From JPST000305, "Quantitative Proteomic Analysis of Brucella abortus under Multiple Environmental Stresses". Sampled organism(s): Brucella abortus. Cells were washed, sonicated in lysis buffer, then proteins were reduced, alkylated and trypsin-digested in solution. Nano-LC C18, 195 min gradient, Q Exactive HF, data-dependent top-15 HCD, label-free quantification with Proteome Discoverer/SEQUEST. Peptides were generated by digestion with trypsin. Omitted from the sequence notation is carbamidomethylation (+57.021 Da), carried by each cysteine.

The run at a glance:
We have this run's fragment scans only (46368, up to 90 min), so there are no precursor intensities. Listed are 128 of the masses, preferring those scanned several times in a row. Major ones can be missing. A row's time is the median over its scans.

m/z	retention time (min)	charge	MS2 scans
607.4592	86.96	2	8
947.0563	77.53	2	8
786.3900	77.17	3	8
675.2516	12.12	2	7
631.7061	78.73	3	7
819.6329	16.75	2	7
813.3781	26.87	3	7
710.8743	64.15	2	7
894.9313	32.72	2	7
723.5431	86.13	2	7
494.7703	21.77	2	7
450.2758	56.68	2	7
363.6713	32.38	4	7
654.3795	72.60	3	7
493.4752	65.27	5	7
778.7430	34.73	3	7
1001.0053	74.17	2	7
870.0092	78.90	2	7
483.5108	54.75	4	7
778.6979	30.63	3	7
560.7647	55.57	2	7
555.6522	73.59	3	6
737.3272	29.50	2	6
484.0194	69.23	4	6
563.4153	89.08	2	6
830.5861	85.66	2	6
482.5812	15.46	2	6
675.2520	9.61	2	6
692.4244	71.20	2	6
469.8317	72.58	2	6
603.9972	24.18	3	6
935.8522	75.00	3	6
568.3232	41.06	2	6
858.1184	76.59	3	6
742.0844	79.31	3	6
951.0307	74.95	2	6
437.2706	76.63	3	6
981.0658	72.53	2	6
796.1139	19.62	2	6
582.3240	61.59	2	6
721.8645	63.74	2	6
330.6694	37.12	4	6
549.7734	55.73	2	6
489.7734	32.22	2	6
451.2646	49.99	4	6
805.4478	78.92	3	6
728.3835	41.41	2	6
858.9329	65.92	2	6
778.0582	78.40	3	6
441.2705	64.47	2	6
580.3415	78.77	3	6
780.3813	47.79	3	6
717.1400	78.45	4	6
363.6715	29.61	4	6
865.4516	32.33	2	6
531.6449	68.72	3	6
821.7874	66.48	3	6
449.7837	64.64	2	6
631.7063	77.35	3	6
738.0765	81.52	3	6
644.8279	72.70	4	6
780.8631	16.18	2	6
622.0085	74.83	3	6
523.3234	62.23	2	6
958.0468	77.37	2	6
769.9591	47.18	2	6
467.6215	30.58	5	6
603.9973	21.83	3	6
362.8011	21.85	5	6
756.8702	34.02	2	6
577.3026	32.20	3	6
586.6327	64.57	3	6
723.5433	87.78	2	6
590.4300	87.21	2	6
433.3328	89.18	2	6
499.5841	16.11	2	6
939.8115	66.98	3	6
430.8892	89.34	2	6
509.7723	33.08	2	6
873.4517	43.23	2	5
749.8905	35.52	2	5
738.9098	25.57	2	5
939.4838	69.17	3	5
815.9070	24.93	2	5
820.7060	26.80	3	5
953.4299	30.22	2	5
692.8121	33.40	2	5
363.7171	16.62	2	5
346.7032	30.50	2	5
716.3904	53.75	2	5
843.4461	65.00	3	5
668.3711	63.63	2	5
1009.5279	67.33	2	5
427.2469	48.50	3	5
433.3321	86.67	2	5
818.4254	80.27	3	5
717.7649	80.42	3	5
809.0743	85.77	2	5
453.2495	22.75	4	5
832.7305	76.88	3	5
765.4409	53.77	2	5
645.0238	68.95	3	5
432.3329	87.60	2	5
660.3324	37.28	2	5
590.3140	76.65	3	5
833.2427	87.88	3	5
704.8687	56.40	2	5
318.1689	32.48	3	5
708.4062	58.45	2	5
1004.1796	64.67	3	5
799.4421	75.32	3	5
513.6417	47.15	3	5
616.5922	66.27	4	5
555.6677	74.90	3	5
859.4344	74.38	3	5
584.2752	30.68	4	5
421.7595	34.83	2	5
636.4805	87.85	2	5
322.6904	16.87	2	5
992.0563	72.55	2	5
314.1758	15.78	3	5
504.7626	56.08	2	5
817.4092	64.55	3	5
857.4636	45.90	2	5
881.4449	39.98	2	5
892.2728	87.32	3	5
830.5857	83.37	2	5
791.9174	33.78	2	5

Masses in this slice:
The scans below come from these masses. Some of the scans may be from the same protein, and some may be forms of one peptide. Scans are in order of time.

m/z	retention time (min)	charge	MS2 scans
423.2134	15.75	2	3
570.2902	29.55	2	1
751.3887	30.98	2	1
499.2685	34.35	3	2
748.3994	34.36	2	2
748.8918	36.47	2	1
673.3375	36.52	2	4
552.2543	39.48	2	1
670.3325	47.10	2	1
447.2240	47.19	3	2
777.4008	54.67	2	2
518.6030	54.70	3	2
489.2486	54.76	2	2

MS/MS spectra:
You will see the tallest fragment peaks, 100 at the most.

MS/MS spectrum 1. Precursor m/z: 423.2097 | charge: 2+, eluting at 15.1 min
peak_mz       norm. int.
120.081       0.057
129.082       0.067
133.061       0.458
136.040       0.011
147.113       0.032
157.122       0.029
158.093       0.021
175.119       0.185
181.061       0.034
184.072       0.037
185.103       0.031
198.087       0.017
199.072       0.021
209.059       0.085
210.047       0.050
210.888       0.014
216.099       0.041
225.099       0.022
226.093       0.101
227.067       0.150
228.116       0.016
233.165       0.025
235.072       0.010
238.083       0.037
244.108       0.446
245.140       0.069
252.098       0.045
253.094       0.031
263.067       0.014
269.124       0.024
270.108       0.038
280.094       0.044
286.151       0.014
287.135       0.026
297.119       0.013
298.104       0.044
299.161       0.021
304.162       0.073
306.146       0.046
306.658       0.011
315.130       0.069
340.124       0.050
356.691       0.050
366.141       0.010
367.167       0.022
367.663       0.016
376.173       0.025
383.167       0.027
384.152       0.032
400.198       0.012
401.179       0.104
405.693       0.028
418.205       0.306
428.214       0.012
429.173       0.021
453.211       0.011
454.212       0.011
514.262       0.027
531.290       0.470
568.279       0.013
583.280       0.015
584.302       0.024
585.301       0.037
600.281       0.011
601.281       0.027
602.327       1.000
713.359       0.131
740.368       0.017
Peaks accounted for: 175.12 y1 +R; 304.16 y2 +E; 418.21 y3 +N; 531.29 y4 +L; 602.33 y5 +A; 315.13 b3 +DQA; 428.21 b4 +L; 158.09 y1-NH3; 286.15 y2-H2O; 400.20 y3-H2O; 401.18 y3-NH3; 514.26 y4-NH3; 585.30 y5-NH3; 713.36 y6-NH3; 356.69 y6-H2O^2; 227.07 b2-NH3; 297.12 b3-H2O; 298.10 b3-NH3; 216.10 a2; 287.14 a3
Putative peptide: DQALNER
Estimated probability: 0.99
Alternatives: nothing close
Source protein: 2,3-bisphosphoglycerate-dependent phosphoglycerate mutase (gpmA, Q576R3)

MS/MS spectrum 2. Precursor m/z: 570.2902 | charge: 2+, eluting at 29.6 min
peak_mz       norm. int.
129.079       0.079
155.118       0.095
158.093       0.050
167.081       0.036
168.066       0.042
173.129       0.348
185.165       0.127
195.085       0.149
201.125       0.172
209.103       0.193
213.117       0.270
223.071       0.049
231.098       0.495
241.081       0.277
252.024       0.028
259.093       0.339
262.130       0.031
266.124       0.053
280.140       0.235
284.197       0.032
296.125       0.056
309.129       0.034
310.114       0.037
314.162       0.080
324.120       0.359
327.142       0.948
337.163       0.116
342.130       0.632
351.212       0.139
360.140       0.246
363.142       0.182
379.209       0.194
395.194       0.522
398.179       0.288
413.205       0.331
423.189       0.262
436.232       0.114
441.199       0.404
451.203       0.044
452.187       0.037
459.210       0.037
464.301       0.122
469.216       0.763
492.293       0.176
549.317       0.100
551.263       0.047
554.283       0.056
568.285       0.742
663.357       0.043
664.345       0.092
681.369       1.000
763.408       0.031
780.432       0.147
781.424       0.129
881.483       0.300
Peaks accounted for: 327.14 y3 +HGN; 398.18 y4 +A; 469.22 y5 +A; 568.29 y6 +V; 681.37 y7 +L; 780.43 y8 +V; 881.48 y9 +T; 259.09 b2 +EE; 360.14 b3 +T; 459.21 b4 +V; 309.13 y3-H2O; 310.11 y3-NH3; 452.19 y5-NH3; 551.26 y6-NH3; 664.35 y7-NH3; 763.41 y8-NH3; 241.08 b2-H2O; 342.13 b3-H2O; 441.20 b4-H2O; 554.28 b5-H2O; 231.10 a2; 173.13 internal-TV-CO; 201.13 internal-TV; 209.10 internal-AH; 266.12 internal-AHG; 280.14 internal-AAH; 284.20 internal-LVA; 337.16 internal-AAHG; 379.21 internal-VAAH
Putative peptide: EETVLVAAHGN
Estimated probability: 0.99
Alternatives: nothing close
Source protein: 2,3-bisphosphoglycerate-dependent phosphoglycerate mutase (gpmA, Q576R3)

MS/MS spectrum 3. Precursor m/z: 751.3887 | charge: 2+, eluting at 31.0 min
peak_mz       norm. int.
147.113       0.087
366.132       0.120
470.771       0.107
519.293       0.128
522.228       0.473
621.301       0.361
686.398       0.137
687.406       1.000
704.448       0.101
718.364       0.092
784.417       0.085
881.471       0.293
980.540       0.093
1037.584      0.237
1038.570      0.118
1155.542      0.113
Peaks accounted for: 147.11 y1 +K; 784.42 y8; 881.47 y9 +P; 980.54 y10 +V; 522.23 b4; 621.30 b5 +V; 718.36 b6 +P; 1155.54 b11; 366.13 internal-SYD
Putative peptide: RSYDVPPPGGESLK
Estimated probability: 0.90
Alternatives: nothing close
Source protein: 2,3-bisphosphoglycerate-dependent phosphoglycerate mutase (gpmA, Q576R3)

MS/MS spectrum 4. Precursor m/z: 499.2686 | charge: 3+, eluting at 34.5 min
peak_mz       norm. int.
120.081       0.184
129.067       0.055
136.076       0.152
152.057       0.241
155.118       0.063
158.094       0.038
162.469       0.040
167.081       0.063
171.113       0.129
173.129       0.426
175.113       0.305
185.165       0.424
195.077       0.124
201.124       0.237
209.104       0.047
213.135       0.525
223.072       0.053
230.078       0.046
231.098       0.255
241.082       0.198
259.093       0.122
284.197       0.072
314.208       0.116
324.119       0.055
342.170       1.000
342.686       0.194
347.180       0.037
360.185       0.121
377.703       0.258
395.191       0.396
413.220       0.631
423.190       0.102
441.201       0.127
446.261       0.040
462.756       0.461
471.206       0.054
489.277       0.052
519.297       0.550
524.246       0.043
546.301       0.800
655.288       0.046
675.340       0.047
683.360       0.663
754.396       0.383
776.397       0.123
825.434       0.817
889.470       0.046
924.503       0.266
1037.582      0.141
Relative to scan 2, the neutral mass is about 356.22 Da heavier. The peaks in common include that scan's b2. Moved by the same mass: scan 2's y3 to 683.36 (y6 here), y4 to 754.40 (y7 here), y5 to 825.43 (y8 here), y6 to 924.50 (y9 here), y7 to 1037.58 (y10 here).
Peaks accounted for: 489.28 y4; 546.30 y5 +G; 683.36 y6 +H; 754.40 y7 +A; 377.70 y7^2; 825.43 y8 +A; 413.22 y8^2; 924.50 y9 +V; 462.76 y9^2; 1037.58 y10 +L; 519.30 y10^2; 259.09 b2 +EE; 158.09 y1-NH3; 241.08 b2-H2O; 441.20 b4-H2O; 231.10 a2; 171.11 internal-VA; 173.13 internal-TV-CO; 201.12 internal-TV; 209.10 internal-AH; 284.20 internal-LVA; 314.21 internal-TVL
Putative peptide: EETVLVAAHGNSLR
Estimated probability: 0.99
Alternatives: nothing close
Source protein: 2,3-bisphosphoglycerate-dependent phosphoglycerate mutase (gpmA, Q576R3)

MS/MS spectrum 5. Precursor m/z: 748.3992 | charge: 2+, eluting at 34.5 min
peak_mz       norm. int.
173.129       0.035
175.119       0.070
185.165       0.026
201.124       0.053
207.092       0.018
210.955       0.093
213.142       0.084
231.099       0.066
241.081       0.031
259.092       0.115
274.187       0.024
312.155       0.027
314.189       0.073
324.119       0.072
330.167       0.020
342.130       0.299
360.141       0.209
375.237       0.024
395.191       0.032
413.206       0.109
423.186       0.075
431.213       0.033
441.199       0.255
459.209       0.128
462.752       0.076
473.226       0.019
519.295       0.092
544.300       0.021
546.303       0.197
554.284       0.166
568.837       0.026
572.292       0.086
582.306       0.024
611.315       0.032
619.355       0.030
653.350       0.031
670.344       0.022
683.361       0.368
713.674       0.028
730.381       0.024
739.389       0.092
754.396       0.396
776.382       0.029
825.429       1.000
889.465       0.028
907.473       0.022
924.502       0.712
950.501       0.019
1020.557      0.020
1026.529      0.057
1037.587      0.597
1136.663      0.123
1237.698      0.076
The same neutral mass as scan 4, at another charge and at about the same time. Recurring here: that scan's y5, y6, y7, y8, y9, y9^2, y10 and y10^2.
Peaks accounted for: 175.12 y1 +R; 375.24 y3 +SL; 546.30 y5 +GN; 683.36 y6 +H; 754.40 y7 +A; 825.43 y8 +A; 924.50 y9 +V; 462.75 y9^2; 1037.59 y10 +L; 519.30 y10^2; 1136.66 y11 +V; 568.84 y11^2; 1237.70 y12 +T; 619.36 y12^2; 259.09 b2 +EE; 360.14 b3 +T; 459.21 b4 +V; 572.29 b5 +L; 950.50 b9; 907.47 y9-NH3; 1020.56 y10-NH3; 241.08 b2-H2O; 342.13 b3-H2O; 441.20 b4-H2O; 554.28 b5-H2O; 653.35 b6-H2O; 231.10 a2; 431.21 a4; 544.30 a5; 739.39 parent-H2O^2; 173.13 internal-TV-CO; 201.12 internal-TV; 312.16 internal-ETV-H2O; 330.17 internal-ETV
Putative peptide: EETVLVAAHGNSLR
Estimated probability: 0.99
Alternatives: nothing close
Source protein: 2,3-bisphosphoglycerate-dependent phosphoglycerate mutase (gpmA, Q576R3)

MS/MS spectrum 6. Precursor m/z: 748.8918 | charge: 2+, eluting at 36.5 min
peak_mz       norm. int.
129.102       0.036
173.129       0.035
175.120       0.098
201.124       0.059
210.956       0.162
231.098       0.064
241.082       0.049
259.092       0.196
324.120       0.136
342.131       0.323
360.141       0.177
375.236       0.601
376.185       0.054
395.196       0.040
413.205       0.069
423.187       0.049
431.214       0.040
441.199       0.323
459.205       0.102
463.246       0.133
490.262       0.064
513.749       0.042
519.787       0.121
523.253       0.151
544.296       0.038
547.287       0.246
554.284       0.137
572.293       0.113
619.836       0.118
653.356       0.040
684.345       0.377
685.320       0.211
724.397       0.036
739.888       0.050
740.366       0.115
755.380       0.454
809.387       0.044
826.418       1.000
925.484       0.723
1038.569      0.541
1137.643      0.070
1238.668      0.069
Relative to scan 4, the neutral mass is about 0.99 Da heavier. The peaks in common include scan 4's b2. Shifted by that mass: that scan's y4 to 490.26, y5 to 547.29, y6 to 684.35, y7 to 755.38, y8 to 826.42.
Peaks accounted for: 175.12 y1 +R; 375.24 y3 +SL; 490.26 y4 +N(+0.98); 547.29 y5 +G; 684.35 y6 +H; 755.38 y7 +A; 826.42 y8 +A; 925.48 y9 +V; 463.25 y9^2; 1038.57 y10 +L; 519.79 y10^2; 1137.64 y11 +V; 259.09 b2 +EE; 360.14 b3 +T; 459.21 b4 +V; 572.29 b5 +L; 809.39 y8-NH3; 241.08 b2-H2O; 342.13 b3-H2O; 441.20 b4-H2O; 554.28 b5-H2O; 653.36 b6-H2O; 231.10 a2; 431.21 a4; 544.30 a5; 739.89 parent-H2O^2; 173.13 internal-TV-CO; 201.12 internal-TV
Putative peptide: EETVLVAAHGN(+0.98)SLR
Estimated probability: 0.99
Alternatives: nothing close
Source protein: 2,3-bisphosphoglycerate-dependent phosphoglycerate mutase (gpmA, Q576R3)

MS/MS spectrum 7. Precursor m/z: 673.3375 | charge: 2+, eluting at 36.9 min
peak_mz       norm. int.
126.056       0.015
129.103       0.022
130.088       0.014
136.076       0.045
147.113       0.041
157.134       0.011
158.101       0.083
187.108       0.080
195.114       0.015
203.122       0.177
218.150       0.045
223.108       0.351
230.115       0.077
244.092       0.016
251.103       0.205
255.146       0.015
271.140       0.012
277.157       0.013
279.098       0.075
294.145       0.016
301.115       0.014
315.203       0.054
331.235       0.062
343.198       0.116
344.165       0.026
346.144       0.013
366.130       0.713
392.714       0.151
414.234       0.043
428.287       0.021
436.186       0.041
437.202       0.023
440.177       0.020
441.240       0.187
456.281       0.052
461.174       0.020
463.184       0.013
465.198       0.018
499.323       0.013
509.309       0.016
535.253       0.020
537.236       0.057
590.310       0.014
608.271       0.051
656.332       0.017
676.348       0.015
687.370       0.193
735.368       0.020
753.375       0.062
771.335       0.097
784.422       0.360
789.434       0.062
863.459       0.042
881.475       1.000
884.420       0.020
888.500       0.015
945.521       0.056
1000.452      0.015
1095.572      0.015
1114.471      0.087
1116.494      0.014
Relative to scan 3, this peptide measures about 156.10 Da lighter. The peaks in common include scan 3's y1, y8 and y9. Moved by the same mass: that scan's b4 to 366.13 (b3 here), b5 to 465.20 (b4 here).
Peaks accounted for: 147.11 y1 +K; 590.31 y6; 687.37 y7 +P; 784.42 y8 +P; 392.71 y8^2; 881.48 y9 +P; 441.24 y9^2; 1095.57 y11 +DV; 251.10 b2 +SY; 366.13 b3 +D; 465.20 b4 +V; 129.10 y1-H2O; 130.09 y1-NH3; 863.46 y9-H2O; 223.11 a2; 437.20 a4; 195.11 internal-PP; 244.09 internal-GGE; 279.10 internal-YD; 535.25 internal-PPPGGE; 136.08 Y immonium
Putative peptide: SYDVPPPGGESLK
Estimated probability: 0.99
Alternatives: nothing close
Source protein: 2,3-bisphosphoglycerate-dependent phosphoglycerate mutase (gpmA, Q576R3)

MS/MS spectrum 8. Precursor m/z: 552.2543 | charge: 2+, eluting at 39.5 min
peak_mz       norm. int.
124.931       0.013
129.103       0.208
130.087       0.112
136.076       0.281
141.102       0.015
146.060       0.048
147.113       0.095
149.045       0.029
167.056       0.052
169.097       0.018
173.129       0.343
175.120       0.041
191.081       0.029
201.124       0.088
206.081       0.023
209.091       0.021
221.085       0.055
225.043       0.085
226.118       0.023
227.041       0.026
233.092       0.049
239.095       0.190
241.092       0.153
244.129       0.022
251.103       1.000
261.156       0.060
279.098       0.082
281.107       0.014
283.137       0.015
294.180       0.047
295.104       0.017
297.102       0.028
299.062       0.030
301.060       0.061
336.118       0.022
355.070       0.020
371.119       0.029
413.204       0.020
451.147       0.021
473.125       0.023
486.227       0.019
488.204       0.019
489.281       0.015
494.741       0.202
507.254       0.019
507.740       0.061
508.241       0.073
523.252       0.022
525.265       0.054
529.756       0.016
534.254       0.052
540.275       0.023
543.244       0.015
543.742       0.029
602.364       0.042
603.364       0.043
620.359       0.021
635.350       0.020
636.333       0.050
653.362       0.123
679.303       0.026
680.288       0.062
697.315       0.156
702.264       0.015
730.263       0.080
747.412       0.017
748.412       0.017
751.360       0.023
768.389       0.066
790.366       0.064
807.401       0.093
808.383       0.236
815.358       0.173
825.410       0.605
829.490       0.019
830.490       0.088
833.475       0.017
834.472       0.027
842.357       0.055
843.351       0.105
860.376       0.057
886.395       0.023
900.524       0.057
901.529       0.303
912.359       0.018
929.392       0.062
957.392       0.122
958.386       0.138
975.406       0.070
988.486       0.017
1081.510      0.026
Peaks accounted for: nothing assigned
Putative peptide: unassigned

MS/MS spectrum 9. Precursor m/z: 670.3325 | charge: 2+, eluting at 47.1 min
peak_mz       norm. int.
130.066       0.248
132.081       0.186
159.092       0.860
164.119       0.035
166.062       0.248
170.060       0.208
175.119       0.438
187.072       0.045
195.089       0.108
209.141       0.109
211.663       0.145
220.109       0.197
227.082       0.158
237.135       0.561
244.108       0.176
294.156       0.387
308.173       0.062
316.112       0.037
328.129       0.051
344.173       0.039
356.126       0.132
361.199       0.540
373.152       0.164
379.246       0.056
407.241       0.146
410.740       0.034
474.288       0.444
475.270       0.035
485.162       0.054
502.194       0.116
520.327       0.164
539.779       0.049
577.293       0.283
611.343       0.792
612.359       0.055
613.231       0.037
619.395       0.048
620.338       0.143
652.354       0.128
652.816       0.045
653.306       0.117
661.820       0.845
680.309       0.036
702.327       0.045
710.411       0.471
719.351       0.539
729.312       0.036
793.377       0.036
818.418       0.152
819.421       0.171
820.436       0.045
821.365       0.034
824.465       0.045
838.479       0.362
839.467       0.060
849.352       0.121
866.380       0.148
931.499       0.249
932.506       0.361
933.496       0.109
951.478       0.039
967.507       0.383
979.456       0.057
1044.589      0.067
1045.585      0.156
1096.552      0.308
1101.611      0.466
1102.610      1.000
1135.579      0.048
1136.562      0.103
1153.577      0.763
Peaks accounted for: 175.12 y1 +R; 361.20 y2 +W; 474.29 y3 +I; 611.34 y4 +H; 710.41 y5 +V; 838.48 y6 +Q; 967.51 y7 +E; 1096.55 y8 +E; 1153.58 y9 +G; 577.29 y9^2; 244.11 b2 +WG; 373.15 b3 +E; 502.19 b4 +E; 729.31 b6 +QV; 866.38 b7 +H; 979.46 b8 +I; 344.17 y2-NH3; 539.78 y8-H2O^2; 1135.58 y9-H2O; 1136.56 y9-NH3; 613.23 b5-NH3; 849.35 b7-NH3; 661.82 parent-NH3^2; 187.07 internal-GE; 316.11 internal-GEE; 159.09 W immonium
Putative peptide: WGEEQVHIWR
Estimated probability: 0.99
Alternatives: nothing close
Source protein: 2,3-bisphosphoglycerate-dependent phosphoglycerate mutase (gpmA, Q576R3)
Apparently also in the isolation window: VHGILVPGGFGER, 2+, precursor 669.37. Ions: 237.14 b2; 294.16 b3; 407.24 b4; 520.33 b5; 619.40 b6; 719.35 y7; 818.42 y8; 931.50 y9; 1044.59 y10; 1101.61 y11

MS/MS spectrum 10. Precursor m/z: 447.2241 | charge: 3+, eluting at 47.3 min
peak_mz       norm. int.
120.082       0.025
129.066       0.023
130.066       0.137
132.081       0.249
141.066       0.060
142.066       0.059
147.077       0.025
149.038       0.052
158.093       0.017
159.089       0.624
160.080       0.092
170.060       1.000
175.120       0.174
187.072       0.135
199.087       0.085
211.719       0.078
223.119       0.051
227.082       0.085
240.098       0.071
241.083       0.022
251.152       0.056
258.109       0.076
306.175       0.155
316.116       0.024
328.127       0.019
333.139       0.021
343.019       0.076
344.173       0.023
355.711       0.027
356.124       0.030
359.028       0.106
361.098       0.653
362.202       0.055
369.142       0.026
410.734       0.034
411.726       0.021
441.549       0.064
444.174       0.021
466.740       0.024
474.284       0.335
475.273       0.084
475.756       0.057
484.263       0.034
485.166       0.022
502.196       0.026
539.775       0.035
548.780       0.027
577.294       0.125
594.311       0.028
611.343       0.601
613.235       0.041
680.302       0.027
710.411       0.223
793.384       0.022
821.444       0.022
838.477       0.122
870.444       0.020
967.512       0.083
The same neutral mass as scan 9, in a different charge state and at about the same time. Recurring here: that scan's b4, y1, y3, y4, y5, y6, y7 and y9^2.
Peaks accounted for: 175.12 y1 +R; 474.28 y3 +IW; 611.34 y4 +H; 306.18 y4^2; 710.41 y5 +V; 355.71 y5^2; 838.48 y6 +Q; 967.51 y7 +E; 484.26 y7^2; 548.78 y8^2 +E; 577.29 y9^2 +G; 502.20 b4; 158.09 y1-NH3; 344.17 y2-NH3; 594.31 y4-NH3; 821.44 y6-NH3; 539.78 y8-H2O^2; 613.24 b5-NH3; 441.55 parent-NH3^3; 187.07 internal-GE; 240.10 internal-EQ-H2O; 251.15 internal-HI; 258.11 internal-EQ; 316.12 internal-GEE; 444.17 internal-GEEQ; 159.09 W immonium
Putative peptide: WGEEQVHIWR
Estimated probability: 0.99
Alternatives: nothing close
Source protein: 2,3-bisphosphoglycerate-dependent phosphoglycerate mutase (gpmA, Q576R3)

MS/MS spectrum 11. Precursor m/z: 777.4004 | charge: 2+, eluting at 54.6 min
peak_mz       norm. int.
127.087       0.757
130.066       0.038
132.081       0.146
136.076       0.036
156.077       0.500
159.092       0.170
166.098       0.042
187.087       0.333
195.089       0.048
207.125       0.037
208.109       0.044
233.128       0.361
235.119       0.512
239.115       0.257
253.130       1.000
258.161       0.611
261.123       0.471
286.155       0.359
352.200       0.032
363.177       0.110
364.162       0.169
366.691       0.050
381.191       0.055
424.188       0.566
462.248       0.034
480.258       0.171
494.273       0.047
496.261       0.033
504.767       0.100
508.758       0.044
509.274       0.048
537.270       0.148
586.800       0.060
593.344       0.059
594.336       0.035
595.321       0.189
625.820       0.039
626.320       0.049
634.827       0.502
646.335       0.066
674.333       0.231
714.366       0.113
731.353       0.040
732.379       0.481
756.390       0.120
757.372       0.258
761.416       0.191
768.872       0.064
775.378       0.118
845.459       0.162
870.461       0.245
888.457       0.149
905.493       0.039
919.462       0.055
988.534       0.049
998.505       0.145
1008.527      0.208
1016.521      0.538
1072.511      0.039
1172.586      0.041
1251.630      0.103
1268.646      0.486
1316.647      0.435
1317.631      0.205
Peaks accounted for: 156.08 y1 +H; 253.13 y2 +P; 381.19 y3 +Q; 494.27 y4 +I; 595.32 y5 +T; 732.38 y6 +H; 366.69 y6^2; 845.46 y7 +L; 1008.53 y8 +Y; 504.77 y8^2; 1268.65 y10 +PY; 634.83 y10^2; 286.16 b2 +VW; 235.12 y2-H2O; 363.18 y3-H2O; 364.16 y3-NH3; 714.37 y6-H2O; 1251.63 y10-NH3; 625.82 y10-H2O^2; 258.16 a2; 233.13 internal-PY-CO; 239.12 internal-HT; 261.12 internal-PY; 352.20 internal-LHT; 424.19 internal-PYY; 480.26 internal-HTIQ; 537.27 internal-PYYL; 674.33 internal-PYYLH; 775.38 internal-PYYLHT; 136.08 Y immonium; 159.09 W immonium; 626.32 y10-H2O^2 isotope
Putative peptide: VWPYYLHTIQPH
Estimated probability: 0.99
Alternatives: nothing close
Source protein: 2,3-bisphosphoglycerate-dependent phosphoglycerate mutase (gpmA, Q576R3)

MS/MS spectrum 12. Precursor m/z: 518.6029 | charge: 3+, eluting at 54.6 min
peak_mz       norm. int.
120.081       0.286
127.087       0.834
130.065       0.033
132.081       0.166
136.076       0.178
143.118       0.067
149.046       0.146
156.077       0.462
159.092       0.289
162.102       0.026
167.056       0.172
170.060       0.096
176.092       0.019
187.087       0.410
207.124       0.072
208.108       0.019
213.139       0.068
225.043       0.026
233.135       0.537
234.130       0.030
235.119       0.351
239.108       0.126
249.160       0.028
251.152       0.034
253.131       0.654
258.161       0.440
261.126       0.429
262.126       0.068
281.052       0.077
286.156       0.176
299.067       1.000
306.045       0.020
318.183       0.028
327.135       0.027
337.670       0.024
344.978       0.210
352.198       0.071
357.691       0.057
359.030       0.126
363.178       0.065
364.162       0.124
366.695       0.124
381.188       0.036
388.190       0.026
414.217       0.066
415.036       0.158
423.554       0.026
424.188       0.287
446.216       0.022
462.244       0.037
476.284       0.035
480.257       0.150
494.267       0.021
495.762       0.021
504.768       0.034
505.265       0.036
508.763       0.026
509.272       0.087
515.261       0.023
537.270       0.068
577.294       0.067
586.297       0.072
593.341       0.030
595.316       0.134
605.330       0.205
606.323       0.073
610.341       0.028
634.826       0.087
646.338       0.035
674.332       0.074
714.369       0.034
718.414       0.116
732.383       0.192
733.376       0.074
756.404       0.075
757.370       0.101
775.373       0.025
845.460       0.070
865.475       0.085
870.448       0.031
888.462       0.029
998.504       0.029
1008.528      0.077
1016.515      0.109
The same neutral mass as scan 11, at another charge and at about the same time. Recurring here: that scan's y4, y5, y6, y6^2, y7, y8, y8^2 and y10^2.
Peaks accounted for: 156.08 y1 +H; 253.13 y2 +P; 381.19 y3 +Q; 494.27 y4 +I; 595.32 y5 +T; 732.38 y6 +H; 366.70 y6^2; 845.46 y7 +L; 1008.53 y8 +Y; 504.77 y8^2; 586.30 y9^2 +Y; 634.83 y10^2 +P; 423.55 y10^3; 286.16 b2 +VW; 235.12 y2-H2O; 363.18 y3-H2O; 364.16 y3-NH3; 714.37 y6-H2O; 357.69 y6-H2O^2; 495.76 y8-H2O^2; 577.29 y9-H2O^2; 258.16 a2; 352.20 internal-LHT; 414.22 internal-YLH; 424.19 internal-PYY; 480.26 internal-HTIQ; 515.26 internal-YLHT; 537.27 internal-PYYL; 674.33 internal-PYYLH; 136.08 Y immonium; 159.09 W immonium; 505.27 y8^2 isotope
Putative peptide: VWPYYLHTIQPH
Estimated probability: 0.99
Alternatives: nothing close
Source protein: 2,3-bisphosphoglycerate-dependent phosphoglycerate mutase (gpmA, Q576R3)

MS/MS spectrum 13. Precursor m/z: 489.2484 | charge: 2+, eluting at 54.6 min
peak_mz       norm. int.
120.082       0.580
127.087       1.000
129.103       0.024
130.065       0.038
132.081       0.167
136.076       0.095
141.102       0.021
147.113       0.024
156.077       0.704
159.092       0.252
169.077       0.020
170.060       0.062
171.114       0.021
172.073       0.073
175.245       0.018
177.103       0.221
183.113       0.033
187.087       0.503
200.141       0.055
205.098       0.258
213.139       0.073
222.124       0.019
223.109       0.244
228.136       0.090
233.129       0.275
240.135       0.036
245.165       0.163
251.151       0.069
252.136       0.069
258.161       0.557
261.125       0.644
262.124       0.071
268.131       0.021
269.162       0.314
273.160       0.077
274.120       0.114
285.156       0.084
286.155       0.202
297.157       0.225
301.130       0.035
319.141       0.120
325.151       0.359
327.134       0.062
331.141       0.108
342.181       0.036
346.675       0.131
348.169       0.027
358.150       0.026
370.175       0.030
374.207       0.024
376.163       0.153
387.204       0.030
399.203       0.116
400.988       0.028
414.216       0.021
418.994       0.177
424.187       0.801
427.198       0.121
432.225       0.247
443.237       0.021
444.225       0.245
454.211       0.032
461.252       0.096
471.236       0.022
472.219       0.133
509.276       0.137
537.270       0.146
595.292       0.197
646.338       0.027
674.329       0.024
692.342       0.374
Against scan 11, the neutral mass is about 576.30 Da lighter. Recurring here: that scan's b2 and y1. Moved by the same mass, divided by the ion's charge: that scan's y7 to 269.16 (y2 here), y8 to 432.23 (y3 here), y10 to 692.34 (y5 here), y10^2 to 346.68 (y5^2 here).
Peaks accounted for: 156.08 y1 +H; 269.16 y2 +L; 432.23 y3 +Y; 595.29 y4 +Y; 692.34 y5 +P; 346.68 y5^2; 286.16 b2 +VW; 251.15 y2-H2O; 414.22 y3-H2O; 258.16 a2; 424.19 internal-PYY; 537.27 internal-PYYL; 136.08 Y immonium; 159.09 W immonium
Putative peptide: VWPYYLH
Estimated probability: 0.98
Alternatives: nothing close
Source protein: 2,3-bisphosphoglycerate-dependent phosphoglycerate mutase (gpmA, Q576R3)

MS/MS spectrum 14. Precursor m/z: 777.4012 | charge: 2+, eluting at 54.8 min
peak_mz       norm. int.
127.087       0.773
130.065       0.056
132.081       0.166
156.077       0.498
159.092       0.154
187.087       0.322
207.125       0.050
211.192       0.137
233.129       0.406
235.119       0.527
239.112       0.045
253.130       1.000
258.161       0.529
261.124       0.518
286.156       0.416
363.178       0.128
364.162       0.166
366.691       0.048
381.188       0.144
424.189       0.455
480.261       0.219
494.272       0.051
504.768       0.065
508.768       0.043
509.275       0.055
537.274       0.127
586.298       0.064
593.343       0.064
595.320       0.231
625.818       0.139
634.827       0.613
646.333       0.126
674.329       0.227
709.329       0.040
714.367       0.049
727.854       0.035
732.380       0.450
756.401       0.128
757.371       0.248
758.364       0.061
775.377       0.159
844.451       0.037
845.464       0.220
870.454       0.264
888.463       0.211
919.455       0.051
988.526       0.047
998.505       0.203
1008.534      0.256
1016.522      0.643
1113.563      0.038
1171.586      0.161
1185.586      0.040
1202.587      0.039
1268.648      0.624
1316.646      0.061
The same neutral mass as scan 12, in a different charge state and at about the same time. The peaks in common include scan 12's y5, y6, y6^2, y7, y8, y8^2, y9^2 and y10^2.
Peaks accounted for: 156.08 y1 +H; 253.13 y2 +P; 381.19 y3 +Q; 494.27 y4 +I; 595.32 y5 +T; 732.38 y6 +H; 366.69 y6^2; 845.46 y7 +L; 1008.53 y8 +Y; 504.77 y8^2; 1171.59 y9 +Y; 586.30 y9^2; 1268.65 y10 +P; 634.83 y10^2; 286.16 b2 +VW; 709.33 b5 +PYY; 235.12 y2-H2O; 363.18 y3-H2O; 364.16 y3-NH3; 714.37 y6-H2O; 625.82 y10-H2O^2; 258.16 a2; 233.13 internal-PY-CO; 239.11 internal-HT; 261.12 internal-PY; 424.19 internal-PYY; 480.26 internal-HTIQ; 537.27 internal-PYYL; 674.33 internal-PYYLH; 775.38 internal-PYYLHT; 159.09 W immonium
Putative peptide: VWPYYLHTIQPH
Estimated probability: 0.99
Alternatives: nothing close
Source protein: 2,3-bisphosphoglycerate-dependent phosphoglycerate mutase (gpmA, Q576R3)

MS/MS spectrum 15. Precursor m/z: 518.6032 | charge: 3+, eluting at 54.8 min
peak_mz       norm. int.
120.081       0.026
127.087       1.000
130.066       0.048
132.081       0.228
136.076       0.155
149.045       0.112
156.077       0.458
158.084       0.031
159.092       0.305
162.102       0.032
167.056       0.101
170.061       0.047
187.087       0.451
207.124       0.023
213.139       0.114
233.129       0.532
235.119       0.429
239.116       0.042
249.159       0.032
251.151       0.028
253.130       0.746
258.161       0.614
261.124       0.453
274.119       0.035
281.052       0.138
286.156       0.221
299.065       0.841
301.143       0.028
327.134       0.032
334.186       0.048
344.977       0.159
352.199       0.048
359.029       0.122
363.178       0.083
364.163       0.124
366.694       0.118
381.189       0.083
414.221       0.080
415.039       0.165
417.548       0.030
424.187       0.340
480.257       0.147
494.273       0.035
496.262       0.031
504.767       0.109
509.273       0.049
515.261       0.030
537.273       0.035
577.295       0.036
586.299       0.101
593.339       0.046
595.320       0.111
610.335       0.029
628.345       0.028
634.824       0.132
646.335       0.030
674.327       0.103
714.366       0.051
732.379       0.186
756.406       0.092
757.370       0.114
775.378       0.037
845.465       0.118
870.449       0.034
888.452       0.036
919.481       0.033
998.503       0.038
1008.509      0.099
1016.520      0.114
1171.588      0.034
Same neutral mass as scan 14, in a different charge state and at about the same time. Shared peaks include scan 14's y5, y6, y6^2, y7, y8^2, y9, y9^2 and y10^2.
Peaks accounted for: 156.08 y1 +H; 253.13 y2 +P; 381.19 y3 +Q; 494.27 y4 +I; 595.32 y5 +T; 732.38 y6 +H; 366.69 y6^2; 845.47 y7 +L; 504.77 y8^2 +Y; 1171.59 y9 +Y; 586.30 y9^2; 634.82 y10^2 +P; 286.16 b2 +VW; 235.12 y2-H2O; 363.18 y3-H2O; 364.16 y3-NH3; 714.37 y6-H2O; 577.30 y9-H2O^2; 258.16 a2; 334.19 internal-LHT-H2O; 352.20 internal-LHT; 424.19 internal-PYY; 480.26 internal-HTIQ; 515.26 internal-YLHT; 537.27 internal-PYYL; 674.33 internal-PYYLH; 775.38 internal-PYYLHT; 136.08 Y immonium; 159.09 W immonium
Putative peptide: VWPYYLHTIQPH
Estimated probability: 0.99
Alternatives: nothing close
Source protein: 2,3-bisphosphoglycerate-dependent phosphoglycerate mutase (gpmA, Q576R3)

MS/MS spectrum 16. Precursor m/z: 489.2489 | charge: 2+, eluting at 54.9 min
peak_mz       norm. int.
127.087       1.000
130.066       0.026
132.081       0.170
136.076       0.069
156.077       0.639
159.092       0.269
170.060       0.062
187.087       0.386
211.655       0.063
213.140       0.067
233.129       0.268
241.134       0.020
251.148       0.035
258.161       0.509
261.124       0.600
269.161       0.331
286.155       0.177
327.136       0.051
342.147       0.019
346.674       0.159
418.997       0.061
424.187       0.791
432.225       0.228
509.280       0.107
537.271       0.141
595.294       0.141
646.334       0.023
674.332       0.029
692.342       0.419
Same precursor as scan 13 and at about the same time. The peaks in common include scan 13's b2, y1, y2, y3, y4, y5 and y5^2.
Peaks accounted for: 156.08 y1 +H; 269.16 y2 +L; 432.23 y3 +Y; 595.29 y4 +Y; 692.34 y5 +P; 346.67 y5^2; 286.16 b2 +VW; 251.15 y2-H2O; 258.16 a2; 233.13 internal-PY-CO; 261.12 internal-PY; 327.14 internal-YY; 424.19 internal-PYY; 537.27 internal-PYYL; 136.08 Y immonium; 159.09 W immonium
Putative peptide: VWPYYLH
Estimated probability: 0.98
Alternatives: nothing close
Source protein: 2,3-bisphosphoglycerate-dependent phosphoglycerate mutase (gpmA, Q576R3)

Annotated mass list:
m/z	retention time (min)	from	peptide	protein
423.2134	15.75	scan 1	DQALNER	gpmA
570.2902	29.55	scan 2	EETVLVAAHGN	gpmA
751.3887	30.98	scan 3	RSYDVPPPGGESLK	gpmA
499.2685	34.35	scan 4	EETVLVAAHGNSLR	gpmA
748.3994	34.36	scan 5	EETVLVAAHGNSLR	gpmA
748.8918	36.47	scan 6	EETVLVAAHGN(+0.98)SLR	gpmA
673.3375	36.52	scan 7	SYDVPPPGGESLK	gpmA
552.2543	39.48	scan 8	not assigned	-
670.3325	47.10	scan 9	WGEEQVHIWR	gpmA
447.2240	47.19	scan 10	WGEEQVHIWR	gpmA
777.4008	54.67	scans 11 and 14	VWPYYLHTIQPH	gpmA
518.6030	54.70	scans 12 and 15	VWPYYLHTIQPH	gpmA
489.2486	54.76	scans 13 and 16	VWPYYLH	gpmA

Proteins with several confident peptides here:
- Scans 1, 2, 3, 4, 5, 6, 7, 9, 10, 11, 12, 13, 14, 15 and 16: 8 peptides of 2,3-bisphosphoglycerate-dependent phosphoglycerate mutase (gpmA, Q576R3). These scans cover residues 83-89, 106-129, 135-146 and 150-163 of its 206 residues.